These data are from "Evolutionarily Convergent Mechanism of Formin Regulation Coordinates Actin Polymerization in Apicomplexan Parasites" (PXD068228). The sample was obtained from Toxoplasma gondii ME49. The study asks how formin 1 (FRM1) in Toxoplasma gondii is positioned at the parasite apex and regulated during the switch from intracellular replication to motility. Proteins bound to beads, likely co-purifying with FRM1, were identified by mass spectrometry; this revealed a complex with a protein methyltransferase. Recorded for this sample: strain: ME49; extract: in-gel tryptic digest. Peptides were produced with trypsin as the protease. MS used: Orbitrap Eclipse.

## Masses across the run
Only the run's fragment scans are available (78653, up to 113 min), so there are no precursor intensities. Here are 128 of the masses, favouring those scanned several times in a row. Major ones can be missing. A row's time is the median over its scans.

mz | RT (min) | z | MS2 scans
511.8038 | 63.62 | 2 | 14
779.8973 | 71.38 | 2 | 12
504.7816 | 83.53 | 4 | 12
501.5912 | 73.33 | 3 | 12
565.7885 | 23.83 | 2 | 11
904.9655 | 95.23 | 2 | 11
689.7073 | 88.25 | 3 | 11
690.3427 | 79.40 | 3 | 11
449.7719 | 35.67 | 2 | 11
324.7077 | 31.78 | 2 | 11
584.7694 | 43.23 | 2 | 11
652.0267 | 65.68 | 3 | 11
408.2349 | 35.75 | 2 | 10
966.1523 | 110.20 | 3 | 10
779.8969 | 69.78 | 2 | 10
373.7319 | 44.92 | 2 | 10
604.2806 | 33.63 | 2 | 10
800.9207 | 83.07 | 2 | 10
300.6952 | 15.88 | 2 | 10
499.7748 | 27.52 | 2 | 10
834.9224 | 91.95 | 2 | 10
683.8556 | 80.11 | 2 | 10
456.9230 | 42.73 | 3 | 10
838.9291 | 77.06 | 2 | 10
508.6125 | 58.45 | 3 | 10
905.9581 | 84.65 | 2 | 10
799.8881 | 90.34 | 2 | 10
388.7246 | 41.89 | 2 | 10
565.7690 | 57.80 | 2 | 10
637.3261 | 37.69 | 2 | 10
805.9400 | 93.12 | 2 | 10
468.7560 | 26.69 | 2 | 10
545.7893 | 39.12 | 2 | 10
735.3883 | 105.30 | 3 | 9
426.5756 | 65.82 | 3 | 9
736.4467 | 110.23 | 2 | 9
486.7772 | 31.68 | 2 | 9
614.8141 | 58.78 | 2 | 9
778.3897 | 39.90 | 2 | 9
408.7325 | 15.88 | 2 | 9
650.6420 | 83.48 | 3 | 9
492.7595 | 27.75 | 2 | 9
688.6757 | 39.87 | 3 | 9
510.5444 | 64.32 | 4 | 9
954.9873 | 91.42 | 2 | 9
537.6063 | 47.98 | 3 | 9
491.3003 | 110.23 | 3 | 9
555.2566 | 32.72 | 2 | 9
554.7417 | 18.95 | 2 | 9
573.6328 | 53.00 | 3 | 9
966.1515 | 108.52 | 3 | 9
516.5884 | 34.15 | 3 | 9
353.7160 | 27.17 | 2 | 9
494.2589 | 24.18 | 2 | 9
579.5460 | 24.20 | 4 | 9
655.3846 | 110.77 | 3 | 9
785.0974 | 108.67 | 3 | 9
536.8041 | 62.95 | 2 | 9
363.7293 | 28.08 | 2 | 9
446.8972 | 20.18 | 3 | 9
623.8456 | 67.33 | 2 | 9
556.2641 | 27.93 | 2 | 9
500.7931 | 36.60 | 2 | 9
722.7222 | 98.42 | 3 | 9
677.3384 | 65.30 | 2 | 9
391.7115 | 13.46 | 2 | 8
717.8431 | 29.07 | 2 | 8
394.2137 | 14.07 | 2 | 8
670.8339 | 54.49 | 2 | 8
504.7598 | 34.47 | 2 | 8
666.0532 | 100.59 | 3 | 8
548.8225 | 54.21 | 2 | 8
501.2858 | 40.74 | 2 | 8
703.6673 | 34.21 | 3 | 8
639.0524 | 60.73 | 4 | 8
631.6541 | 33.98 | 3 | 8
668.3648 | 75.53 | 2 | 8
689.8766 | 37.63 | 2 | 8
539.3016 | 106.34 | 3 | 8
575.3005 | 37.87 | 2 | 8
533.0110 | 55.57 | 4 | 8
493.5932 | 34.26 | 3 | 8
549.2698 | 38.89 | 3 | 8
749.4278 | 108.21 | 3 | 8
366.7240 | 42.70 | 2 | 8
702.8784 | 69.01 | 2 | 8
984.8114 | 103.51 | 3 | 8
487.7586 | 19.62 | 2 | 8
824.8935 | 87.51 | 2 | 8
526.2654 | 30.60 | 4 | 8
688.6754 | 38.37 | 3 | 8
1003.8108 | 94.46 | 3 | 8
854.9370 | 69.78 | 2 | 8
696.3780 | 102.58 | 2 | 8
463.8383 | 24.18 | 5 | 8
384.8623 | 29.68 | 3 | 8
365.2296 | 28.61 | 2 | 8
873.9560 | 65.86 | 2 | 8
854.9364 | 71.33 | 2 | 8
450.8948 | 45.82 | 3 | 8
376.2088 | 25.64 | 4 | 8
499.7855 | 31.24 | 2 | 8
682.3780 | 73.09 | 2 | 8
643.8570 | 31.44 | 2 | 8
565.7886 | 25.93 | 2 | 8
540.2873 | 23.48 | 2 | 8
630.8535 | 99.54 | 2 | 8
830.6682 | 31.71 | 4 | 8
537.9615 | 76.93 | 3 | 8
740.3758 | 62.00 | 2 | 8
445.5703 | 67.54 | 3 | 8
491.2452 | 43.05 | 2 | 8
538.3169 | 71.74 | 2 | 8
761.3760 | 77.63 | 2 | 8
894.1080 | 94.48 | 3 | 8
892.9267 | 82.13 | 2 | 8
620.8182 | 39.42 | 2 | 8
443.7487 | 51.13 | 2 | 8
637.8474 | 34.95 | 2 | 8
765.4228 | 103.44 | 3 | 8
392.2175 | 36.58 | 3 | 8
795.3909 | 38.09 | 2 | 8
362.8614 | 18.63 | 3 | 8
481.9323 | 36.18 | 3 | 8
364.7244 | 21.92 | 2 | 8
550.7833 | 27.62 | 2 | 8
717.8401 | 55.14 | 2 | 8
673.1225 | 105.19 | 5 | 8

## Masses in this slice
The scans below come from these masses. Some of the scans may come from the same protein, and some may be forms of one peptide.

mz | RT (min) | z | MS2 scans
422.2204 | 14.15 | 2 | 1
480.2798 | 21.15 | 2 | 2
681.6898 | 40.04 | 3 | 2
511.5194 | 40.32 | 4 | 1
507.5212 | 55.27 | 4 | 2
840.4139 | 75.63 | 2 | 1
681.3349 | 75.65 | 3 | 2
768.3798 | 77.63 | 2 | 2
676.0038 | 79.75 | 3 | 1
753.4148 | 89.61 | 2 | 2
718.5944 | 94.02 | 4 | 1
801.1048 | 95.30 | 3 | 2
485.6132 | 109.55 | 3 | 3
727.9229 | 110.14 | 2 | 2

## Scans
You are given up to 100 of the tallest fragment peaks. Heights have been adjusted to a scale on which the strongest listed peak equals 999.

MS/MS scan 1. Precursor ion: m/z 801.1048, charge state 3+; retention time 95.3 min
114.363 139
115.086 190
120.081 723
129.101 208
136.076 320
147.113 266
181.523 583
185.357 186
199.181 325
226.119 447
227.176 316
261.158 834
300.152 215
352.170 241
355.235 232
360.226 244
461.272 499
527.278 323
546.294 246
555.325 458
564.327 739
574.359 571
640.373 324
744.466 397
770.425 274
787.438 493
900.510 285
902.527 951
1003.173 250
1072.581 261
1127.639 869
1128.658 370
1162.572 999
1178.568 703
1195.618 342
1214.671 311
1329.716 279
Possible peptides:
- ILQDAVFLATDSPQTGGILTVNK (very strong)
From: Clathrin heavy chain (TGME49_290950, S8G8J0)
Annotation:
m/z 902.53: y9
m/z 1127.64: y11
m/z 261.16: y2
m/z 564.33: y11(2+)
m/z 120.08: imm(F)
m/z 574.36: y5
m/z 461.27: y4
m/z 787.44: b7
m/z 555.33: y11-18(2+)
m/z 226.12: internal PQ
m/z 744.47: y7
m/z 199.18: a2
m/z 640.37: b6
m/z 227.18: b2
m/z 1214.67: y12
m/z 900.51: b8
m/z 1329.72: y13
m/z 147.11: y1
m/z 360.23: y3
m/z 355.24: b3
m/z 129.10: y1-18

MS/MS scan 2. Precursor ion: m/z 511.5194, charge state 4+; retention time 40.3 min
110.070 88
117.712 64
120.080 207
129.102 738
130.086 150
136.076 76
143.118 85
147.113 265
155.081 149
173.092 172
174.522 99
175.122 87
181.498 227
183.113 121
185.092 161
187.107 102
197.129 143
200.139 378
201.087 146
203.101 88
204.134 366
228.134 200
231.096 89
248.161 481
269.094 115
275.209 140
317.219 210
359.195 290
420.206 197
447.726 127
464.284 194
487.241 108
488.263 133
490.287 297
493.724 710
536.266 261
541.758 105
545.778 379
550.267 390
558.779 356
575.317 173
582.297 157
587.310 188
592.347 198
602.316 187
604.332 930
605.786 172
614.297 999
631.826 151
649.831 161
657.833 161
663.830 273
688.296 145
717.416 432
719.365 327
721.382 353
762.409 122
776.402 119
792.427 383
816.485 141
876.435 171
Possible peptides:
- AKTEGSAGHM(ox)IQVLNLETK (very strong)
From: Clathrin heavy chain (TGME49_290950, S8G8J0)
Annotation:
m/z 614.30: b12(2+)
m/z 604.33: y5
m/z 129.10: y1-18
m/z 493.72: b10(2+)
m/z 248.16: y2
m/z 717.42: y6
m/z 550.27: b11(2+)
m/z 200.14: b2
m/z 490.29: y4
m/z 359.20: y3-18
m/z 663.83: b13(2+)
m/z 147.11: y1
m/z 228.13: internal QV
m/z 420.21: b9(2+)
m/z 587.31: y5-17
m/z 605.79: b12-17(2+)
m/z 130.09: y1-17
m/z 816.49: y7
m/z 183.11: b2-17
m/z 541.76: b11-17(2+)
m/z 231.10: internal TE
m/z 110.07: imm(H)

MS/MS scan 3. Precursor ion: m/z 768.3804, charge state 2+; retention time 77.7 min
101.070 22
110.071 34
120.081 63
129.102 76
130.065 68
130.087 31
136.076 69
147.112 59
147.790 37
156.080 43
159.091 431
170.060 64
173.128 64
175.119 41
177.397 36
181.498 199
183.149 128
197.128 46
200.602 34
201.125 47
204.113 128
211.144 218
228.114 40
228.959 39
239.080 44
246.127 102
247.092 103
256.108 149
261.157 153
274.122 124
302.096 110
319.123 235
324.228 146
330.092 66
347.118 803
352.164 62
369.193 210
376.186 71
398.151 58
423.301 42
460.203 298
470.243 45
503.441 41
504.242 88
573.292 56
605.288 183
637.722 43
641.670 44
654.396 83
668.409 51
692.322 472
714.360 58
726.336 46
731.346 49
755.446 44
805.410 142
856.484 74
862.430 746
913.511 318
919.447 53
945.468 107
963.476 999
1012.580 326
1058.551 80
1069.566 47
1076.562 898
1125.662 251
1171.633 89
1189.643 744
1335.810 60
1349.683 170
Possible peptides:
- WC(cam)ILTGISTQDGGK (very strong)
From: Clathrin heavy chain (TGME49_290950, S8G8J0)
Annotation:
m/z 963.48: y10
m/z 1076.56: y11
m/z 347.12: b2
m/z 862.43: y9
m/z 1189.64: y12
m/z 692.32: y7
m/z 159.09: imm(W)
m/z 460.20: b3
m/z 319.12: a2
m/z 605.29: y6
m/z 1349.68: y13
m/z 261.16: y3
m/z 805.41: y8
m/z 274.12: internal C(cam)I
m/z 945.47: y10-18
m/z 246.13: internal C(cam)I-28
m/z 1171.63: y12-18
m/z 504.24: y5
m/z 1058.55: y11-18
m/z 129.10: y1-18
m/z 376.19: y4
m/z 147.11: y1
m/z 573.29: b4
m/z 130.09: y1-17
m/z 101.07: imm(Q)
Another precursor seems to contribute: TVPIIVGTTPTAPLR [z=2] - y1 175.12, b2 201.13, y6 654.40, y7 755.45, y9 913.51, y10 1012.58, y11 1125.66, y13 1335.81

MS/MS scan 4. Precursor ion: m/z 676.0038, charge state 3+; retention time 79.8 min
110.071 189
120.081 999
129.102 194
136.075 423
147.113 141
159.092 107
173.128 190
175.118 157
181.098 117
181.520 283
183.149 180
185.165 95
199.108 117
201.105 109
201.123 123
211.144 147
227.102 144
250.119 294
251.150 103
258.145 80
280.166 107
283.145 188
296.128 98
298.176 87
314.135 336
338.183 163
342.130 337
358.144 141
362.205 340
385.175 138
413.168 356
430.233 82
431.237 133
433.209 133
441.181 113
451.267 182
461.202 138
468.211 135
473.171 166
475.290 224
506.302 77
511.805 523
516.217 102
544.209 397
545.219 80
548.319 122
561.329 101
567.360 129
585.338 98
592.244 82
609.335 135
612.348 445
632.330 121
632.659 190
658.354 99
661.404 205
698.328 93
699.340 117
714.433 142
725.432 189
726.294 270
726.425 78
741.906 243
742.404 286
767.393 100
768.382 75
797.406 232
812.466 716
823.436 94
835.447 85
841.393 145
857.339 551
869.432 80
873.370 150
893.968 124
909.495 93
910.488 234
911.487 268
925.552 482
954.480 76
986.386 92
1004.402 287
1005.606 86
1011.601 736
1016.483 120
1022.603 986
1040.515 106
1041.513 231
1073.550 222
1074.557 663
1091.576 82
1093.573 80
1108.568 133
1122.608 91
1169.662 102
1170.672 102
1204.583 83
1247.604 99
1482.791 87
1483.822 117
Possible peptides:
- MPEDAPTDFPLSIHISQK (very strong)
From: Clathrin heavy chain (TGME49_290950, S8G8J0)
Annotation:
m/z 120.08: imm(F)
m/z 1022.60: y9
m/z 812.47: y7
m/z 857.34: b8
m/z 511.81: y9(2+)
m/z 925.55: y8
m/z 612.35: y5
m/z 544.21: b5
m/z 413.17: internal PEDA
m/z 362.21: y3
m/z 342.13: internal PED
m/z 314.14: internal PTD
m/z 1004.40: b9
m/z 742.40: y13(2+) 13C
m/z 741.91: y13(2+)
m/z 475.29: y4
m/z 661.40: internal PLSIHI
m/z 129.10: y1-18
m/z 110.07: imm(H)
m/z 725.43: y6
m/z 451.27: internal LSIH
m/z 473.17: b4
m/z 338.18: internal SIH
m/z 358.14: b3
m/z 147.11: y1
m/z 461.20: internal PTDF
m/z 385.18: internal DAPT
m/z 548.32: internal PLSIH
m/z 201.11: a2
m/z 280.17: internal PLS-18
m/z 516.22: a5
m/z 1170.67: y10 13C
m/z 1169.66: y10
m/z 296.13: internal PTD-18
m/z 585.34: y10(2+)
m/z 986.39: b9-18
m/z 1482.79: y13
m/z 298.18: internal PLS
m/z 258.15: y2-17

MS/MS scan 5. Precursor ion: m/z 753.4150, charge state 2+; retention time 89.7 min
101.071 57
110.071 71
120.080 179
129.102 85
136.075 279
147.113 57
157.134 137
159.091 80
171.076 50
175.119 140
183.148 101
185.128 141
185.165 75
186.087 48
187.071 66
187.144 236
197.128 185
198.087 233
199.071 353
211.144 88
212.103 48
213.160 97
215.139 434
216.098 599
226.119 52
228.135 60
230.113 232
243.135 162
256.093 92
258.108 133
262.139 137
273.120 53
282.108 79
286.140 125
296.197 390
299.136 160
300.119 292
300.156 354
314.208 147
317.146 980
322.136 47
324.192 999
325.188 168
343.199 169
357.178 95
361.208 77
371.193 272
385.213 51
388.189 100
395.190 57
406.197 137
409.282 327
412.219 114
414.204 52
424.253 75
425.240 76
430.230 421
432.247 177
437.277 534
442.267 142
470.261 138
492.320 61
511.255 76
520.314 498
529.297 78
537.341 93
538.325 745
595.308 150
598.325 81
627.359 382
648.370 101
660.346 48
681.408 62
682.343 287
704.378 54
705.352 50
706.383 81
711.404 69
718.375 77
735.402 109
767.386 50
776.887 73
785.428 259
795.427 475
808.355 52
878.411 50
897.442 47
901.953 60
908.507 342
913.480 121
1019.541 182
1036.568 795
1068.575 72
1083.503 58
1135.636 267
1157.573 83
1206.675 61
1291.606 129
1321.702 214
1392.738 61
Possible peptides:
- LADAVQIISYAVDK (very strong)
From: Clathrin heavy chain (TGME49_290950, S8G8J0)
Annotation:
m/z 1036.57: y9
m/z 795.43: y7
m/z 296.20: internal IIS-18
m/z 300.16: b3
m/z 908.51: y8
m/z 682.34: y6
m/z 136.08: imm(Y)
m/z 371.19: b4
m/z 1135.64: y10
m/z 1321.70: y12
m/z 1019.54: y9-17
m/z 432.25: y4
m/z 343.20: y3-18
m/z 595.31: y5
m/z 314.21: internal IIS
m/z 442.27: a5
m/z 185.13: b2
m/z 470.26: b5
m/z 157.13: a2
m/z 262.14: y2
m/z 258.11: internal ADA
m/z 286.14: internal DAV
m/z 357.18: internal ADAV
m/z 129.10: y1-18
m/z 598.33: b6
m/z 361.21: y3
m/z 711.40: b7
m/z 1392.74: y13
m/z 1206.68: y11
m/z 101.07: imm(Q)
m/z 147.11: y1

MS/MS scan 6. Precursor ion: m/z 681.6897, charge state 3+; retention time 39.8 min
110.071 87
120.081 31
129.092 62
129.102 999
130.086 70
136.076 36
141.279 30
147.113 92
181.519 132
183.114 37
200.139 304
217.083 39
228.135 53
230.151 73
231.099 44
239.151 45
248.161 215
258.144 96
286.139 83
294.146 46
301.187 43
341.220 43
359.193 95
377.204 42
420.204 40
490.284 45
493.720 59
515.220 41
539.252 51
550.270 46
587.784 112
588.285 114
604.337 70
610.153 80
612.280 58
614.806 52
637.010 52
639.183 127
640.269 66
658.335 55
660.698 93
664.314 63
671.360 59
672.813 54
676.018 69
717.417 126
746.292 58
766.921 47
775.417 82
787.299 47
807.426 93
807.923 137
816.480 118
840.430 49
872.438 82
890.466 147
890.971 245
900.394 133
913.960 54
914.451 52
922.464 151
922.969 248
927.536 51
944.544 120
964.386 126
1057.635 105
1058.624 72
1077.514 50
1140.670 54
The same neutral mass as scan 2, in a different charge state. Recurring here: that scan's b10(2+), b11(2+), y1, y2, y4, y5, y6 and y7.
Possible peptides:
- AKTEGSAGHM(ox)IQVLNLETK (very strong)
From: Clathrin heavy chain (TGME49_290950, S8G8J0)
Annotation:
m/z 129.10: y1-18
m/z 200.14: b2
m/z 922.97: y17(2+) 13C
m/z 890.97: y17-64(2+) 13C
m/z 248.16: y2
m/z 922.46: y17(2+)
m/z 890.47: y17-64(2+)
m/z 807.92: y15(2+) 13C
m/z 717.42: y6
m/z 944.54: y8
m/z 816.48: y7
m/z 1057.64: y9
m/z 359.19: y3-18
m/z 807.43: y15(2+)
m/z 147.11: y1
m/z 110.07: imm(H)
m/z 775.42: y15-64(2+)
m/z 230.15: y2-18
m/z 130.09: y1-17
m/z 604.34: y5
m/z 676.02: prec-17(3+)
m/z 671.36: y11(2+)
m/z 493.72: b10(2+)
m/z 913.96: y17-17(2+)
m/z 1140.67: y10-64
m/z 550.27: b11(2+)
m/z 490.28: y4
m/z 301.19: b3
m/z 341.22: internal IQV
m/z 377.20: y3
m/z 420.20: b9(2+)
m/z 183.11: b2-17

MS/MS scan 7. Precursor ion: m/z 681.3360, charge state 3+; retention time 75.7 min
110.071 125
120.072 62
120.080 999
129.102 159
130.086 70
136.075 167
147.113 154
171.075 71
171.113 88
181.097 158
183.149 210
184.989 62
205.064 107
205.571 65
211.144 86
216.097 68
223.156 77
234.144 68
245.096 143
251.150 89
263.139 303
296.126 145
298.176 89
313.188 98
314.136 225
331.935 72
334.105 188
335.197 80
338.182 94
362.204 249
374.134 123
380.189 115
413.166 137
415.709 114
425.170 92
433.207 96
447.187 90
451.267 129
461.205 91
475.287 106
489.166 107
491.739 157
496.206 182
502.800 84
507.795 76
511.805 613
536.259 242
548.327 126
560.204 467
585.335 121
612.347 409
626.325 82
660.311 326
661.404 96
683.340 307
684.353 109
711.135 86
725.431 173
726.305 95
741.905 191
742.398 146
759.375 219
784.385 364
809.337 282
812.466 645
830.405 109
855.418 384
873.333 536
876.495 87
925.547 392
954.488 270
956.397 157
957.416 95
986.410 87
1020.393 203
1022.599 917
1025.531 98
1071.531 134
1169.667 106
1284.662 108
Relative to scan 4, this peptide measures about 16.00 Da heavier. Recurring here: that scan's y6, y7, y8, y9, y9(2+), y10, y10(2+) and y13(2+). Shifted by that mass: scan 4's b3 to 374.13, b4 to 489.17, b5 to 560.20, b8 to 873.33, b9 to 1020.39.
Possible peptides:
- M(ox)PEDAPTDFPLSIHISQK (very strong)
From: Clathrin heavy chain (TGME49_290950, S8G8J0)
Annotation:
m/z 120.08: imm(F)
m/z 1022.60: y9
m/z 812.47: y7
m/z 511.81: y9(2+)
m/z 873.33: b8
m/z 560.20: b5
m/z 612.35: y5
m/z 925.55: y8
m/z 809.34: b8-64
m/z 362.20: y3
m/z 314.14: internal PTD
m/z 183.15: internal PL-28
m/z 1020.39: b9
m/z 741.91: y13(2+)
m/z 496.21: b5-64
m/z 725.43: y6
m/z 129.10: y1-18
m/z 181.10: b2-64
m/z 956.40: b9-64
m/z 147.11: y1
m/z 296.13: internal PTD-18
m/z 245.10: b2
m/z 413.17: internal PEDA
m/z 451.27: internal LSIH
m/z 110.07: imm(H)
m/z 374.13: b3
m/z 585.34: y10(2+)
m/z 489.17: b4
m/z 1169.67: y10
m/z 475.29: y4
m/z 661.40: internal PLSIHI
m/z 338.18: internal SIH
m/z 425.17: b4-64
m/z 461.21: internal PTDF
m/z 298.18: internal PLS
m/z 251.15: internal IH
m/z 211.14: internal PL
m/z 502.80: y9-18(2+)
m/z 223.16: internal IH-28
m/z 130.09: y1-17
m/z 216.10: internal SQ

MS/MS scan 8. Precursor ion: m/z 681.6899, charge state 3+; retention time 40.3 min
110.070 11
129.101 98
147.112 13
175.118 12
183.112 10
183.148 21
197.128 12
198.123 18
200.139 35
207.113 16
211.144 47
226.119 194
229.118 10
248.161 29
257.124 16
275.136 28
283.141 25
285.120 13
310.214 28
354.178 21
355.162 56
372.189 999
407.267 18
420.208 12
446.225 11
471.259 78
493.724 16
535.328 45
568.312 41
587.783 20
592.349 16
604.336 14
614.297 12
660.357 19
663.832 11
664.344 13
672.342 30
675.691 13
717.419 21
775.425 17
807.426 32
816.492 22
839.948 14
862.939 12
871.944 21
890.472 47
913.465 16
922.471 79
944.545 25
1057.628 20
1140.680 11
The same precursor as scan 6 and at about the same time. Shared peaks include scan 6's y2, y5, y6, y7, y8, y9, y15(2+) and y17(2+).
Possible peptides:
- AKTEGSAGHM(ox)IQVLNLETK (very strong)
From: Clathrin heavy chain (TGME49_290950, S8G8J0)
Annotation:
m/z 129.10: y1-18
m/z 922.47: y17(2+)
m/z 890.47: y17-64(2+)
m/z 200.14: b2
m/z 807.43: y15(2+)
m/z 248.16: y2
m/z 944.55: y8
m/z 816.49: y7
m/z 871.94: y16(2+)
m/z 717.42: y6
m/z 1057.63: y9
m/z 660.36: prec-64(3+)
m/z 775.43: y15-64(2+)
m/z 493.72: b10(2+)
m/z 913.47: y17-18(2+)
m/z 839.95: y16-64(2+)
m/z 604.34: y5
m/z 147.11: y1
m/z 675.69: prec-18(3+)
m/z 420.21: b9(2+)
m/z 862.94: y16-18(2+)
m/z 614.30: b12(2+)
m/z 110.07: imm(H)
m/z 663.83: b13(2+)
m/z 183.11: b2-17

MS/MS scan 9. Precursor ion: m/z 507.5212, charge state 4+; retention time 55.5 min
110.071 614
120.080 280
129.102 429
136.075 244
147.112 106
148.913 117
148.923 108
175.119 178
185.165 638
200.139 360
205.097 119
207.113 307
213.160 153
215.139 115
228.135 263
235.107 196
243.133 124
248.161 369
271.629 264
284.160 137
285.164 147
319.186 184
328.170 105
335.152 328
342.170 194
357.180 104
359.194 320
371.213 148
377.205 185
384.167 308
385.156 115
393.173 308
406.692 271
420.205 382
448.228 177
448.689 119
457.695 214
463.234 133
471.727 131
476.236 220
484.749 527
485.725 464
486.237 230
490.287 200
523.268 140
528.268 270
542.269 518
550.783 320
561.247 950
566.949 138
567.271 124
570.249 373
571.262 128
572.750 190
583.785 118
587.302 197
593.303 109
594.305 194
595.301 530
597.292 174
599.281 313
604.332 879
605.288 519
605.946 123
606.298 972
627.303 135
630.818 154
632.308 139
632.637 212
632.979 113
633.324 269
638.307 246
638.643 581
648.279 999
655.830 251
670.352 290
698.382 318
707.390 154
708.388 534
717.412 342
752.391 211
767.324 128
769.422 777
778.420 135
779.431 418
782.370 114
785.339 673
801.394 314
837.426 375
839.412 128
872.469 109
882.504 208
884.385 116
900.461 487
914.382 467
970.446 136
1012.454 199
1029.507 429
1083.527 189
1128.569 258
Compared with scan 6, this peptide measures about 15.99 Da lighter. The peaks in common include that scan's b2, b9(2+), y1, y2, y3, y4, y5 and y6. Moved by the same mass, divided by the ion's charge: scan 6's b10(2+) to 485.73, b11(2+) to 542.27.
Possible peptides:
- AKTEGSAGHMIQVLNLETK (very strong)
From: Clathrin heavy chain (TGME49_290950, S8G8J0)
Annotation:
m/z 606.30: b12(2+)
m/z 604.33: y5
m/z 110.07: imm(H)
m/z 542.27: b11(2+)
m/z 485.73: b10(2+)
m/z 129.10: y1-18
m/z 420.21: b9(2+)
m/z 248.16: y2
m/z 200.14: b2
m/z 717.41: y6
m/z 359.19: y3-18
m/z 655.83: b13(2+)
m/z 490.29: y4
m/z 587.30: y5-17
m/z 1083.53: b11
m/z 377.21: y3
m/z 597.29: b12-18(2+)
m/z 284.16: b3-17
m/z 970.45: b10
m/z 627.30: b7-18
m/z 839.41: b9
m/z 147.11: y1
m/z 357.18: internal NLE
Another precursor seems to contribute: LVDRVDALMVEHSPEC(cam)R [z=4] - y1 175.12, b2 213.16, y2 335.15, y4 561.25, y5 648.28, b6 698.38, b7 769.42, y6 785.34, b8 882.50, y7 914.38

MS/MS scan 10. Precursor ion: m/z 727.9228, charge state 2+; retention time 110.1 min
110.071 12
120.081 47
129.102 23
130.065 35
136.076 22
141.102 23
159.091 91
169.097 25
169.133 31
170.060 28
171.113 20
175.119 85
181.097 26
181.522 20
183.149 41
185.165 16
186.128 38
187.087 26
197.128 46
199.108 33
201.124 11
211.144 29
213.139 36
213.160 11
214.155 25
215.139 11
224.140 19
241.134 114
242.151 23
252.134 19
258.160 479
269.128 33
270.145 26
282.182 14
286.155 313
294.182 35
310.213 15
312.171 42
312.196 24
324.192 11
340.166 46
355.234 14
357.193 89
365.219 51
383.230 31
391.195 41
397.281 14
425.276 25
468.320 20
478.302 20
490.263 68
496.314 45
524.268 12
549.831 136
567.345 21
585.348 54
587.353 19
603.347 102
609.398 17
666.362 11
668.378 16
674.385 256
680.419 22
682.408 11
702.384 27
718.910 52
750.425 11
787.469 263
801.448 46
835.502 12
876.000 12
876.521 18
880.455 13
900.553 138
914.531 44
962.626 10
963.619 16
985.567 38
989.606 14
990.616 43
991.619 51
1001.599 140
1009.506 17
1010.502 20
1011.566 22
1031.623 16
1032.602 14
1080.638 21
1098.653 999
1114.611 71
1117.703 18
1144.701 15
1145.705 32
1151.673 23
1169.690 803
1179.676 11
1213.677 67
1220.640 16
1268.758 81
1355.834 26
Possible peptides:
- WVAPTLLALVTDR (very strong)
From: Clathrin heavy chain (TGME49_290950, S8G8J0)
Annotation:
m/z 1098.65: y10
m/z 1169.69: y11
m/z 258.16: a2
m/z 286.16: b2
m/z 787.47: y7
m/z 674.39: y6
m/z 1001.60: y9
m/z 900.55: y8
m/z 549.83: y10(2+)
m/z 603.35: y5
m/z 159.09: imm(W)
m/z 357.19: b3
m/z 175.12: y1
m/z 1268.76: y12
m/z 490.26: y4
m/z 585.35: y11(2+)
m/z 197.13: internal TL-18
m/z 496.31: internal PTLLA
m/z 391.20: y3
m/z 199.11: internal PT
m/z 383.23: internal APTL
m/z 270.15: internal APT
m/z 181.10: internal PT-18
m/z 169.10: internal AP
m/z 425.28: internal PTLL
m/z 141.10: internal AP-28
m/z 1151.67: y11-18
m/z 1080.64: y10-18
m/z 171.11: internal VA
m/z 252.13: internal APT-18
m/z 609.40: internal PTLLAL
m/z 668.38: b6
m/z 185.17: internal LV-28
m/z 397.28: internal LALV
m/z 213.16: internal LV
m/z 201.12: internal VT
m/z 215.14: internal TL

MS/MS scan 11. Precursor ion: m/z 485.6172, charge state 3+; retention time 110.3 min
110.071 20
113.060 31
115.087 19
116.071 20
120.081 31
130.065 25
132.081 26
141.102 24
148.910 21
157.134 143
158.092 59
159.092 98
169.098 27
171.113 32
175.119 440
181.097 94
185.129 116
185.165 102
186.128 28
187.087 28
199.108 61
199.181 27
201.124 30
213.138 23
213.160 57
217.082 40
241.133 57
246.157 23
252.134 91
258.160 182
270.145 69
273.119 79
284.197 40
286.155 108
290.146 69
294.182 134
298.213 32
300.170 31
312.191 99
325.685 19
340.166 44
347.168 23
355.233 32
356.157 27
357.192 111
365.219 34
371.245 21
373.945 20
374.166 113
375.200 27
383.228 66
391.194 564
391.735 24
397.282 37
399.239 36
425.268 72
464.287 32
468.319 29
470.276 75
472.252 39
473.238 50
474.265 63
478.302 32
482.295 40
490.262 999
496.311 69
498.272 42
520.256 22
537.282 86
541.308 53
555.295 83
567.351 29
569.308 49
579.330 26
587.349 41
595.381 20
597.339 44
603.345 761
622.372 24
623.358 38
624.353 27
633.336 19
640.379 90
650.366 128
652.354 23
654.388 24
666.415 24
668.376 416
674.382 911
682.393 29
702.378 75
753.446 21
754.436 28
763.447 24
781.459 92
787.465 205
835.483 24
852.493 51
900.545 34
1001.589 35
Same neutral mass as scan 10, in a different charge state and at about the same time. The peaks in common include scan 10's y1, y3, y4, y5, y6, y7, y8 and y9.
Possible peptides:
- WVAPTLLALVTDR (very strong)
From: Clathrin heavy chain (TGME49_290950, S8G8J0)
Annotation:
m/z 490.26: y4
m/z 674.38: y6
m/z 603.35: y5
m/z 391.19: y3
m/z 175.12: y1
m/z 668.38: b6
m/z 787.47: y7
m/z 258.16: a2
m/z 157.13: internal LA-28
m/z 294.18: internal PTL-18
m/z 650.37: b6-18
m/z 185.13: internal LA
m/z 374.17: y3-17
m/z 357.19: b3
m/z 286.16: b2
m/z 185.17: internal LV-28
m/z 312.19: internal PTL
m/z 159.09: imm(W)
m/z 181.10: internal PT-18
m/z 781.46: b7
m/z 252.13: internal APT-18
m/z 640.38: a6
m/z 537.28: b5-18
m/z 555.30: b5
m/z 273.12: y2-17
m/z 270.15: internal APT
m/z 290.15: y2
m/z 496.31: internal PTLLA
m/z 383.23: internal APTL
m/z 199.11: internal PT
m/z 158.09: y1-17
m/z 213.16: internal LV
m/z 852.49: b8
m/z 473.24: y4-17
m/z 284.20: internal ALV
m/z 217.08: internal TD
m/z 472.25: y4-18
m/z 397.28: internal LALV
m/z 1001.59: y9
m/z 900.55: y8
m/z 298.21: internal LLA
m/z 171.11: internal VA
m/z 201.12: internal VT
m/z 169.10: internal AP
m/z 141.10: internal AP-28
m/z 763.45: b7-18

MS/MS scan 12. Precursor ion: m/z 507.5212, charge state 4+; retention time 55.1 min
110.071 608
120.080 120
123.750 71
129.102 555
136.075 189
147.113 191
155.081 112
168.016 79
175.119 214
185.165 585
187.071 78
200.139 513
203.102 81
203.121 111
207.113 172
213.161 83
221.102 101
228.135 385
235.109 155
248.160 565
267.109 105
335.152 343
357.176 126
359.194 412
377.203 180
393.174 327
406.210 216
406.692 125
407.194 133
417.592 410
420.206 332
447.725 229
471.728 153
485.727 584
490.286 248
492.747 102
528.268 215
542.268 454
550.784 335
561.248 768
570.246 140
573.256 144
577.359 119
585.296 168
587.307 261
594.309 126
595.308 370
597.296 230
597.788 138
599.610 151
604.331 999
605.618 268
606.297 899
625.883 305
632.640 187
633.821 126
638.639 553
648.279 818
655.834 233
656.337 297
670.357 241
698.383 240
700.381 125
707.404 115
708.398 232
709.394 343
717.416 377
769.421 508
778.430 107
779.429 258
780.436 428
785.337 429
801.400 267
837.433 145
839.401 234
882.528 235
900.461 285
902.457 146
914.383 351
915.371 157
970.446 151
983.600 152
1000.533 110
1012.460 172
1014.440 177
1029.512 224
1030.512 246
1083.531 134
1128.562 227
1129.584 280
Same precursor as scan 9 and at about the same time. The peaks in common include that scan's b12(2+), b13(2+), y1, y2, y3, y4, y5 and y6.
Possible peptides:
- AKTEGSAGHMIQVLNLETK (very strong)
From: Clathrin heavy chain (TGME49_290950, S8G8J0)
Annotation:
m/z 604.33: y5
m/z 606.30: b12(2+)
m/z 110.07: imm(H)
m/z 485.73: b10(2+)
m/z 248.16: y2
m/z 129.10: y1-18
m/z 200.14: b2
m/z 542.27: b11(2+)
m/z 359.19: y3-18
m/z 717.42: y6
m/z 420.21: b9(2+)
m/z 656.34: b13(2+) 13C
m/z 587.31: y5-17
m/z 490.29: y4
m/z 839.40: b9
m/z 655.83: b13(2+)
m/z 597.30: b12-18(2+)
m/z 147.11: y1
m/z 377.20: y3
m/z 970.45: b10
m/z 597.79: b12-17(2+)
m/z 1083.53: b11
m/z 357.18: internal NLE
m/z 700.38: y6-17
Another precursor seems to contribute: LVDRVDALMVEHSPEC(cam)R [z=4] - y1 175.12, b2 213.16, y2 335.15, y4 561.25, y5 648.28, b6 698.38, b7 769.42, y6 785.34, y7 914.38

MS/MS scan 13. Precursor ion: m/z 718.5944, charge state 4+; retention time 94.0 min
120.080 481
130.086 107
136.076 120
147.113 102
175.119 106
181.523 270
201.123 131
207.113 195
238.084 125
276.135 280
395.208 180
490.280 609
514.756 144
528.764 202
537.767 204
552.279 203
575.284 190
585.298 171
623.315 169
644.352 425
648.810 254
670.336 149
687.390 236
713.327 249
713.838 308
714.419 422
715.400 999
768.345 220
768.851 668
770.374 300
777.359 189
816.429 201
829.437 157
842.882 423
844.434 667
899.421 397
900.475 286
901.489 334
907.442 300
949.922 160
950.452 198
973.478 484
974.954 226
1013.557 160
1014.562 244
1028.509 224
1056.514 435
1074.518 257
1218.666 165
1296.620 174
Possible peptides:
- RYGLPGAEETLMQEFNQHFASGNFK (very strong)
From: Clathrin heavy chain (TGME49_290950, S8G8J0)
Annotation:
m/z 715.40: b7
m/z 768.85: y13-17(2+)
m/z 844.43: b8
m/z 490.28: b4
m/z 973.48: b9
m/z 120.08: imm(F)
m/z 1056.51: b10-18
m/z 644.35: b6
m/z 842.88: y14(2+)
m/z 899.42: y15(2+)
m/z 770.37: y7
m/z 907.44: y8
m/z 1074.52: b10
m/z 648.81: y11(2+)
m/z 713.33: y12(2+)
m/z 687.39: a7
m/z 768.35: y13-18(2+)
m/z 537.77: b10(2+)
m/z 552.28: y5
m/z 528.76: b10-18(2+)
m/z 575.28: y10(2+)
m/z 777.36: y13(2+)
m/z 1296.62: y11
m/z 585.30: b11-18(2+)
m/z 623.32: y6
m/z 136.08: imm(Y)
m/z 130.09: y1-17
m/z 147.11: y1
Another precursor seems to contribute: FAGFLADPDILTR [z=2] - y1 175.12, b3 276.14, y6 714.42, y7 829.44, y8 900.48, y9 1013.56

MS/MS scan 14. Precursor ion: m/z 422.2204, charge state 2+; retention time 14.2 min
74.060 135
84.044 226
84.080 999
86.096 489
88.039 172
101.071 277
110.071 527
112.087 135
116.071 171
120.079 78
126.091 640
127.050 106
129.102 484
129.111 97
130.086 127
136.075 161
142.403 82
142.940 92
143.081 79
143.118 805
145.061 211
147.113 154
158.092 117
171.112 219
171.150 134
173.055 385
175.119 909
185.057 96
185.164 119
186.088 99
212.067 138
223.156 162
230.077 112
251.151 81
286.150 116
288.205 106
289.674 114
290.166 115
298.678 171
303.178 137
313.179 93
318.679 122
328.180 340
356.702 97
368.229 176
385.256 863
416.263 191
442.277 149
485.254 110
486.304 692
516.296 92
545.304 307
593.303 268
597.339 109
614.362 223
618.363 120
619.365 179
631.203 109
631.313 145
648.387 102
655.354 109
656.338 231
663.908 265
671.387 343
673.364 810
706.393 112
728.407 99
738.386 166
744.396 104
Possible peptides:
- DGGQTPLR (very strong)
From: Clathrin heavy chain (TGME49_290950, S8G8J0)
Annotation:
m/z 175.12: y1
m/z 385.26: y3
m/z 486.30: y4
m/z 86.10: imm(L/I)
m/z 173.06: b2
m/z 671.39: y6
m/z 101.07: imm(Q)
m/z 84.04: imm(Q-17)
m/z 614.36: y5
m/z 145.06: a2
m/z 368.23: y3-17
m/z 88.04: a1
m/z 298.68: y5-18(2+)
m/z 212.07: b3-18
m/z 74.06: imm(T)
m/z 112.09: imm(R-17)
m/z 158.09: y1-17
m/z 230.08: b3
m/z 597.34: y5-17
m/z 288.21: y2
m/z 728.41: y7

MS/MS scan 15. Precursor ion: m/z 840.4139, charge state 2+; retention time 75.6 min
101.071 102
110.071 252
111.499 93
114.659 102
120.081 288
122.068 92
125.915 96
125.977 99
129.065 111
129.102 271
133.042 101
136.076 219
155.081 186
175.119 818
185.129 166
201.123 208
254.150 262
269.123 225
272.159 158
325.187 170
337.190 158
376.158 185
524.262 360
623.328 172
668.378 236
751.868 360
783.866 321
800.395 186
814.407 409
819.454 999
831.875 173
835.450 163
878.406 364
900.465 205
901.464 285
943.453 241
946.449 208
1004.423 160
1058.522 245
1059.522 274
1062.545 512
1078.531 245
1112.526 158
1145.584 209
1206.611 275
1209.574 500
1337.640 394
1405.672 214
Possible peptides:
- LGTAQM(ox)NEPVVYWR (very strong)
From: Clathrin heavy chain (TGME49_290950, S8G8J0)
Annotation:
m/z 819.45: y6
m/z 175.12: y1
m/z 1062.55: y8
m/z 1209.57: y9
m/z 1337.64: y10
m/z 751.87: y13-64(2+)
m/z 524.26: y3
m/z 783.87: y13(2+)
m/z 254.15: b3-18
m/z 136.08: imm(Y)
m/z 623.33: y4
m/z 325.19: b4-18
m/z 272.16: b3
m/z 101.07: imm(Q)

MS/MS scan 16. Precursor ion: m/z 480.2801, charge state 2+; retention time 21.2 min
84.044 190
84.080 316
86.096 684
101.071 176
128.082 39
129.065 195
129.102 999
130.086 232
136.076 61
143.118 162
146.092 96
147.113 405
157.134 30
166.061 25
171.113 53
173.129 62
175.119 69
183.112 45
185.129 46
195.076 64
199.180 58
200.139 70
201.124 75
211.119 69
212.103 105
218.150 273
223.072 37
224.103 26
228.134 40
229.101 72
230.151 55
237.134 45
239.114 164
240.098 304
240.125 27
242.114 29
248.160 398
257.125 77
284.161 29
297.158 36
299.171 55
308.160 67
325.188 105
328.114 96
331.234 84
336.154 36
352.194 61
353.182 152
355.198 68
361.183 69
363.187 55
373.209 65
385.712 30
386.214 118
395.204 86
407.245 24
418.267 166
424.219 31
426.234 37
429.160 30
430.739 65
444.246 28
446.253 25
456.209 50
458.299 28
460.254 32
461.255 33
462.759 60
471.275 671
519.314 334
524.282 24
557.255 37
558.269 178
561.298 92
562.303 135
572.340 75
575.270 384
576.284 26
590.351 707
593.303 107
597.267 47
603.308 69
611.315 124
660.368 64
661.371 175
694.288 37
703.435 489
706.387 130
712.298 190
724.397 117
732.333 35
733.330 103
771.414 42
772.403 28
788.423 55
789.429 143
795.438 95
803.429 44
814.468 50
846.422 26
Possible peptides:
- QQIATSLAK (very strong)
From: Clathrin heavy chain (TGME49_290950, S8G8J0)
Annotation:
m/z 129.10: y1-18
m/z 590.35: y6
m/z 86.10: imm(L/I)
m/z 471.28: prec-18(2+)
m/z 703.44: y7
m/z 147.11: y1
m/z 519.31: y5
m/z 84.08: imm(K-17)
m/z 240.10: b2-17
m/z 218.15: y2
m/z 130.09: y1-17
m/z 84.04: imm(Q-17)
m/z 101.07: a1
m/z 418.27: y4
m/z 239.11: b2-18
m/z 353.18: b3-17
m/z 611.32: b6-18
m/z 724.40: b7-18
m/z 795.44: b8-18
m/z 331.23: y3
m/z 257.13: b2
m/z 572.34: y6-18
m/z 201.12: y2-17
m/z 200.14: y2-18
m/z 373.21: internal IATS
m/z 352.19: b3-18
m/z 814.47: y8-17
m/z 185.13: internal IA
m/z 424.22: b4-17
m/z 157.13: internal IA-28
m/z 524.28: b5-18
m/z 407.25: y8-18(2+)

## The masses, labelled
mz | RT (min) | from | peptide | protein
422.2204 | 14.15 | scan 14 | DGGQTPLR | Clathrin heavy chain (S8G8J0)
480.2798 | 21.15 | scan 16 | QQIATSLAK | Clathrin heavy chain (S8G8J0)
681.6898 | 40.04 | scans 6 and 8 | AKTEGSAGHM(ox)IQVLNLETK | Clathrin heavy chain (S8G8J0)
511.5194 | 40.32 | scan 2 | AKTEGSAGHM(ox)IQVLNLETK | Clathrin heavy chain (S8G8J0)
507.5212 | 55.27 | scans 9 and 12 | AKTEGSAGHMIQVLNLETK | Clathrin heavy chain (S8G8J0)
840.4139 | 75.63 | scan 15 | LGTAQM(ox)NEPVVYWR | Clathrin heavy chain (S8G8J0)
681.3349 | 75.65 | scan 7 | M(ox)PEDAPTDFPLSIHISQK | Clathrin heavy chain (S8G8J0)
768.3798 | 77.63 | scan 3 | WC(cam)ILTGISTQDGGK | Clathrin heavy chain (S8G8J0)
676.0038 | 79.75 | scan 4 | MPEDAPTDFPLSIHISQK | Clathrin heavy chain (S8G8J0)
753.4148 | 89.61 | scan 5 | LADAVQIISYAVDK | Clathrin heavy chain (S8G8J0)
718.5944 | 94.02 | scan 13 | RYGLPGAEETLMQEFNQHFASGNFK | Clathrin heavy chain (S8G8J0)
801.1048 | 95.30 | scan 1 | ILQDAVFLATDSPQTGGILTVNK | Clathrin heavy chain (S8G8J0)
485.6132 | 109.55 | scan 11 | WVAPTLLALVTDR | Clathrin heavy chain (S8G8J0)
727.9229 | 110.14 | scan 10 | WVAPTLLALVTDR | Clathrin heavy chain (S8G8J0)

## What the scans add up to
- Scans 1, 2, 3, 4, 5, 6, 7, 8, 9, 10, 11, 12, 13, 14, 15 and 16: 10 peptides of Clathrin heavy chain (TGME49_290950, S8G8J0). These scans cover residues 95-113, 116-142, 169-182, 186-199, 264-271, 278-295, 324-346 and 375-408 of its 1731 residues.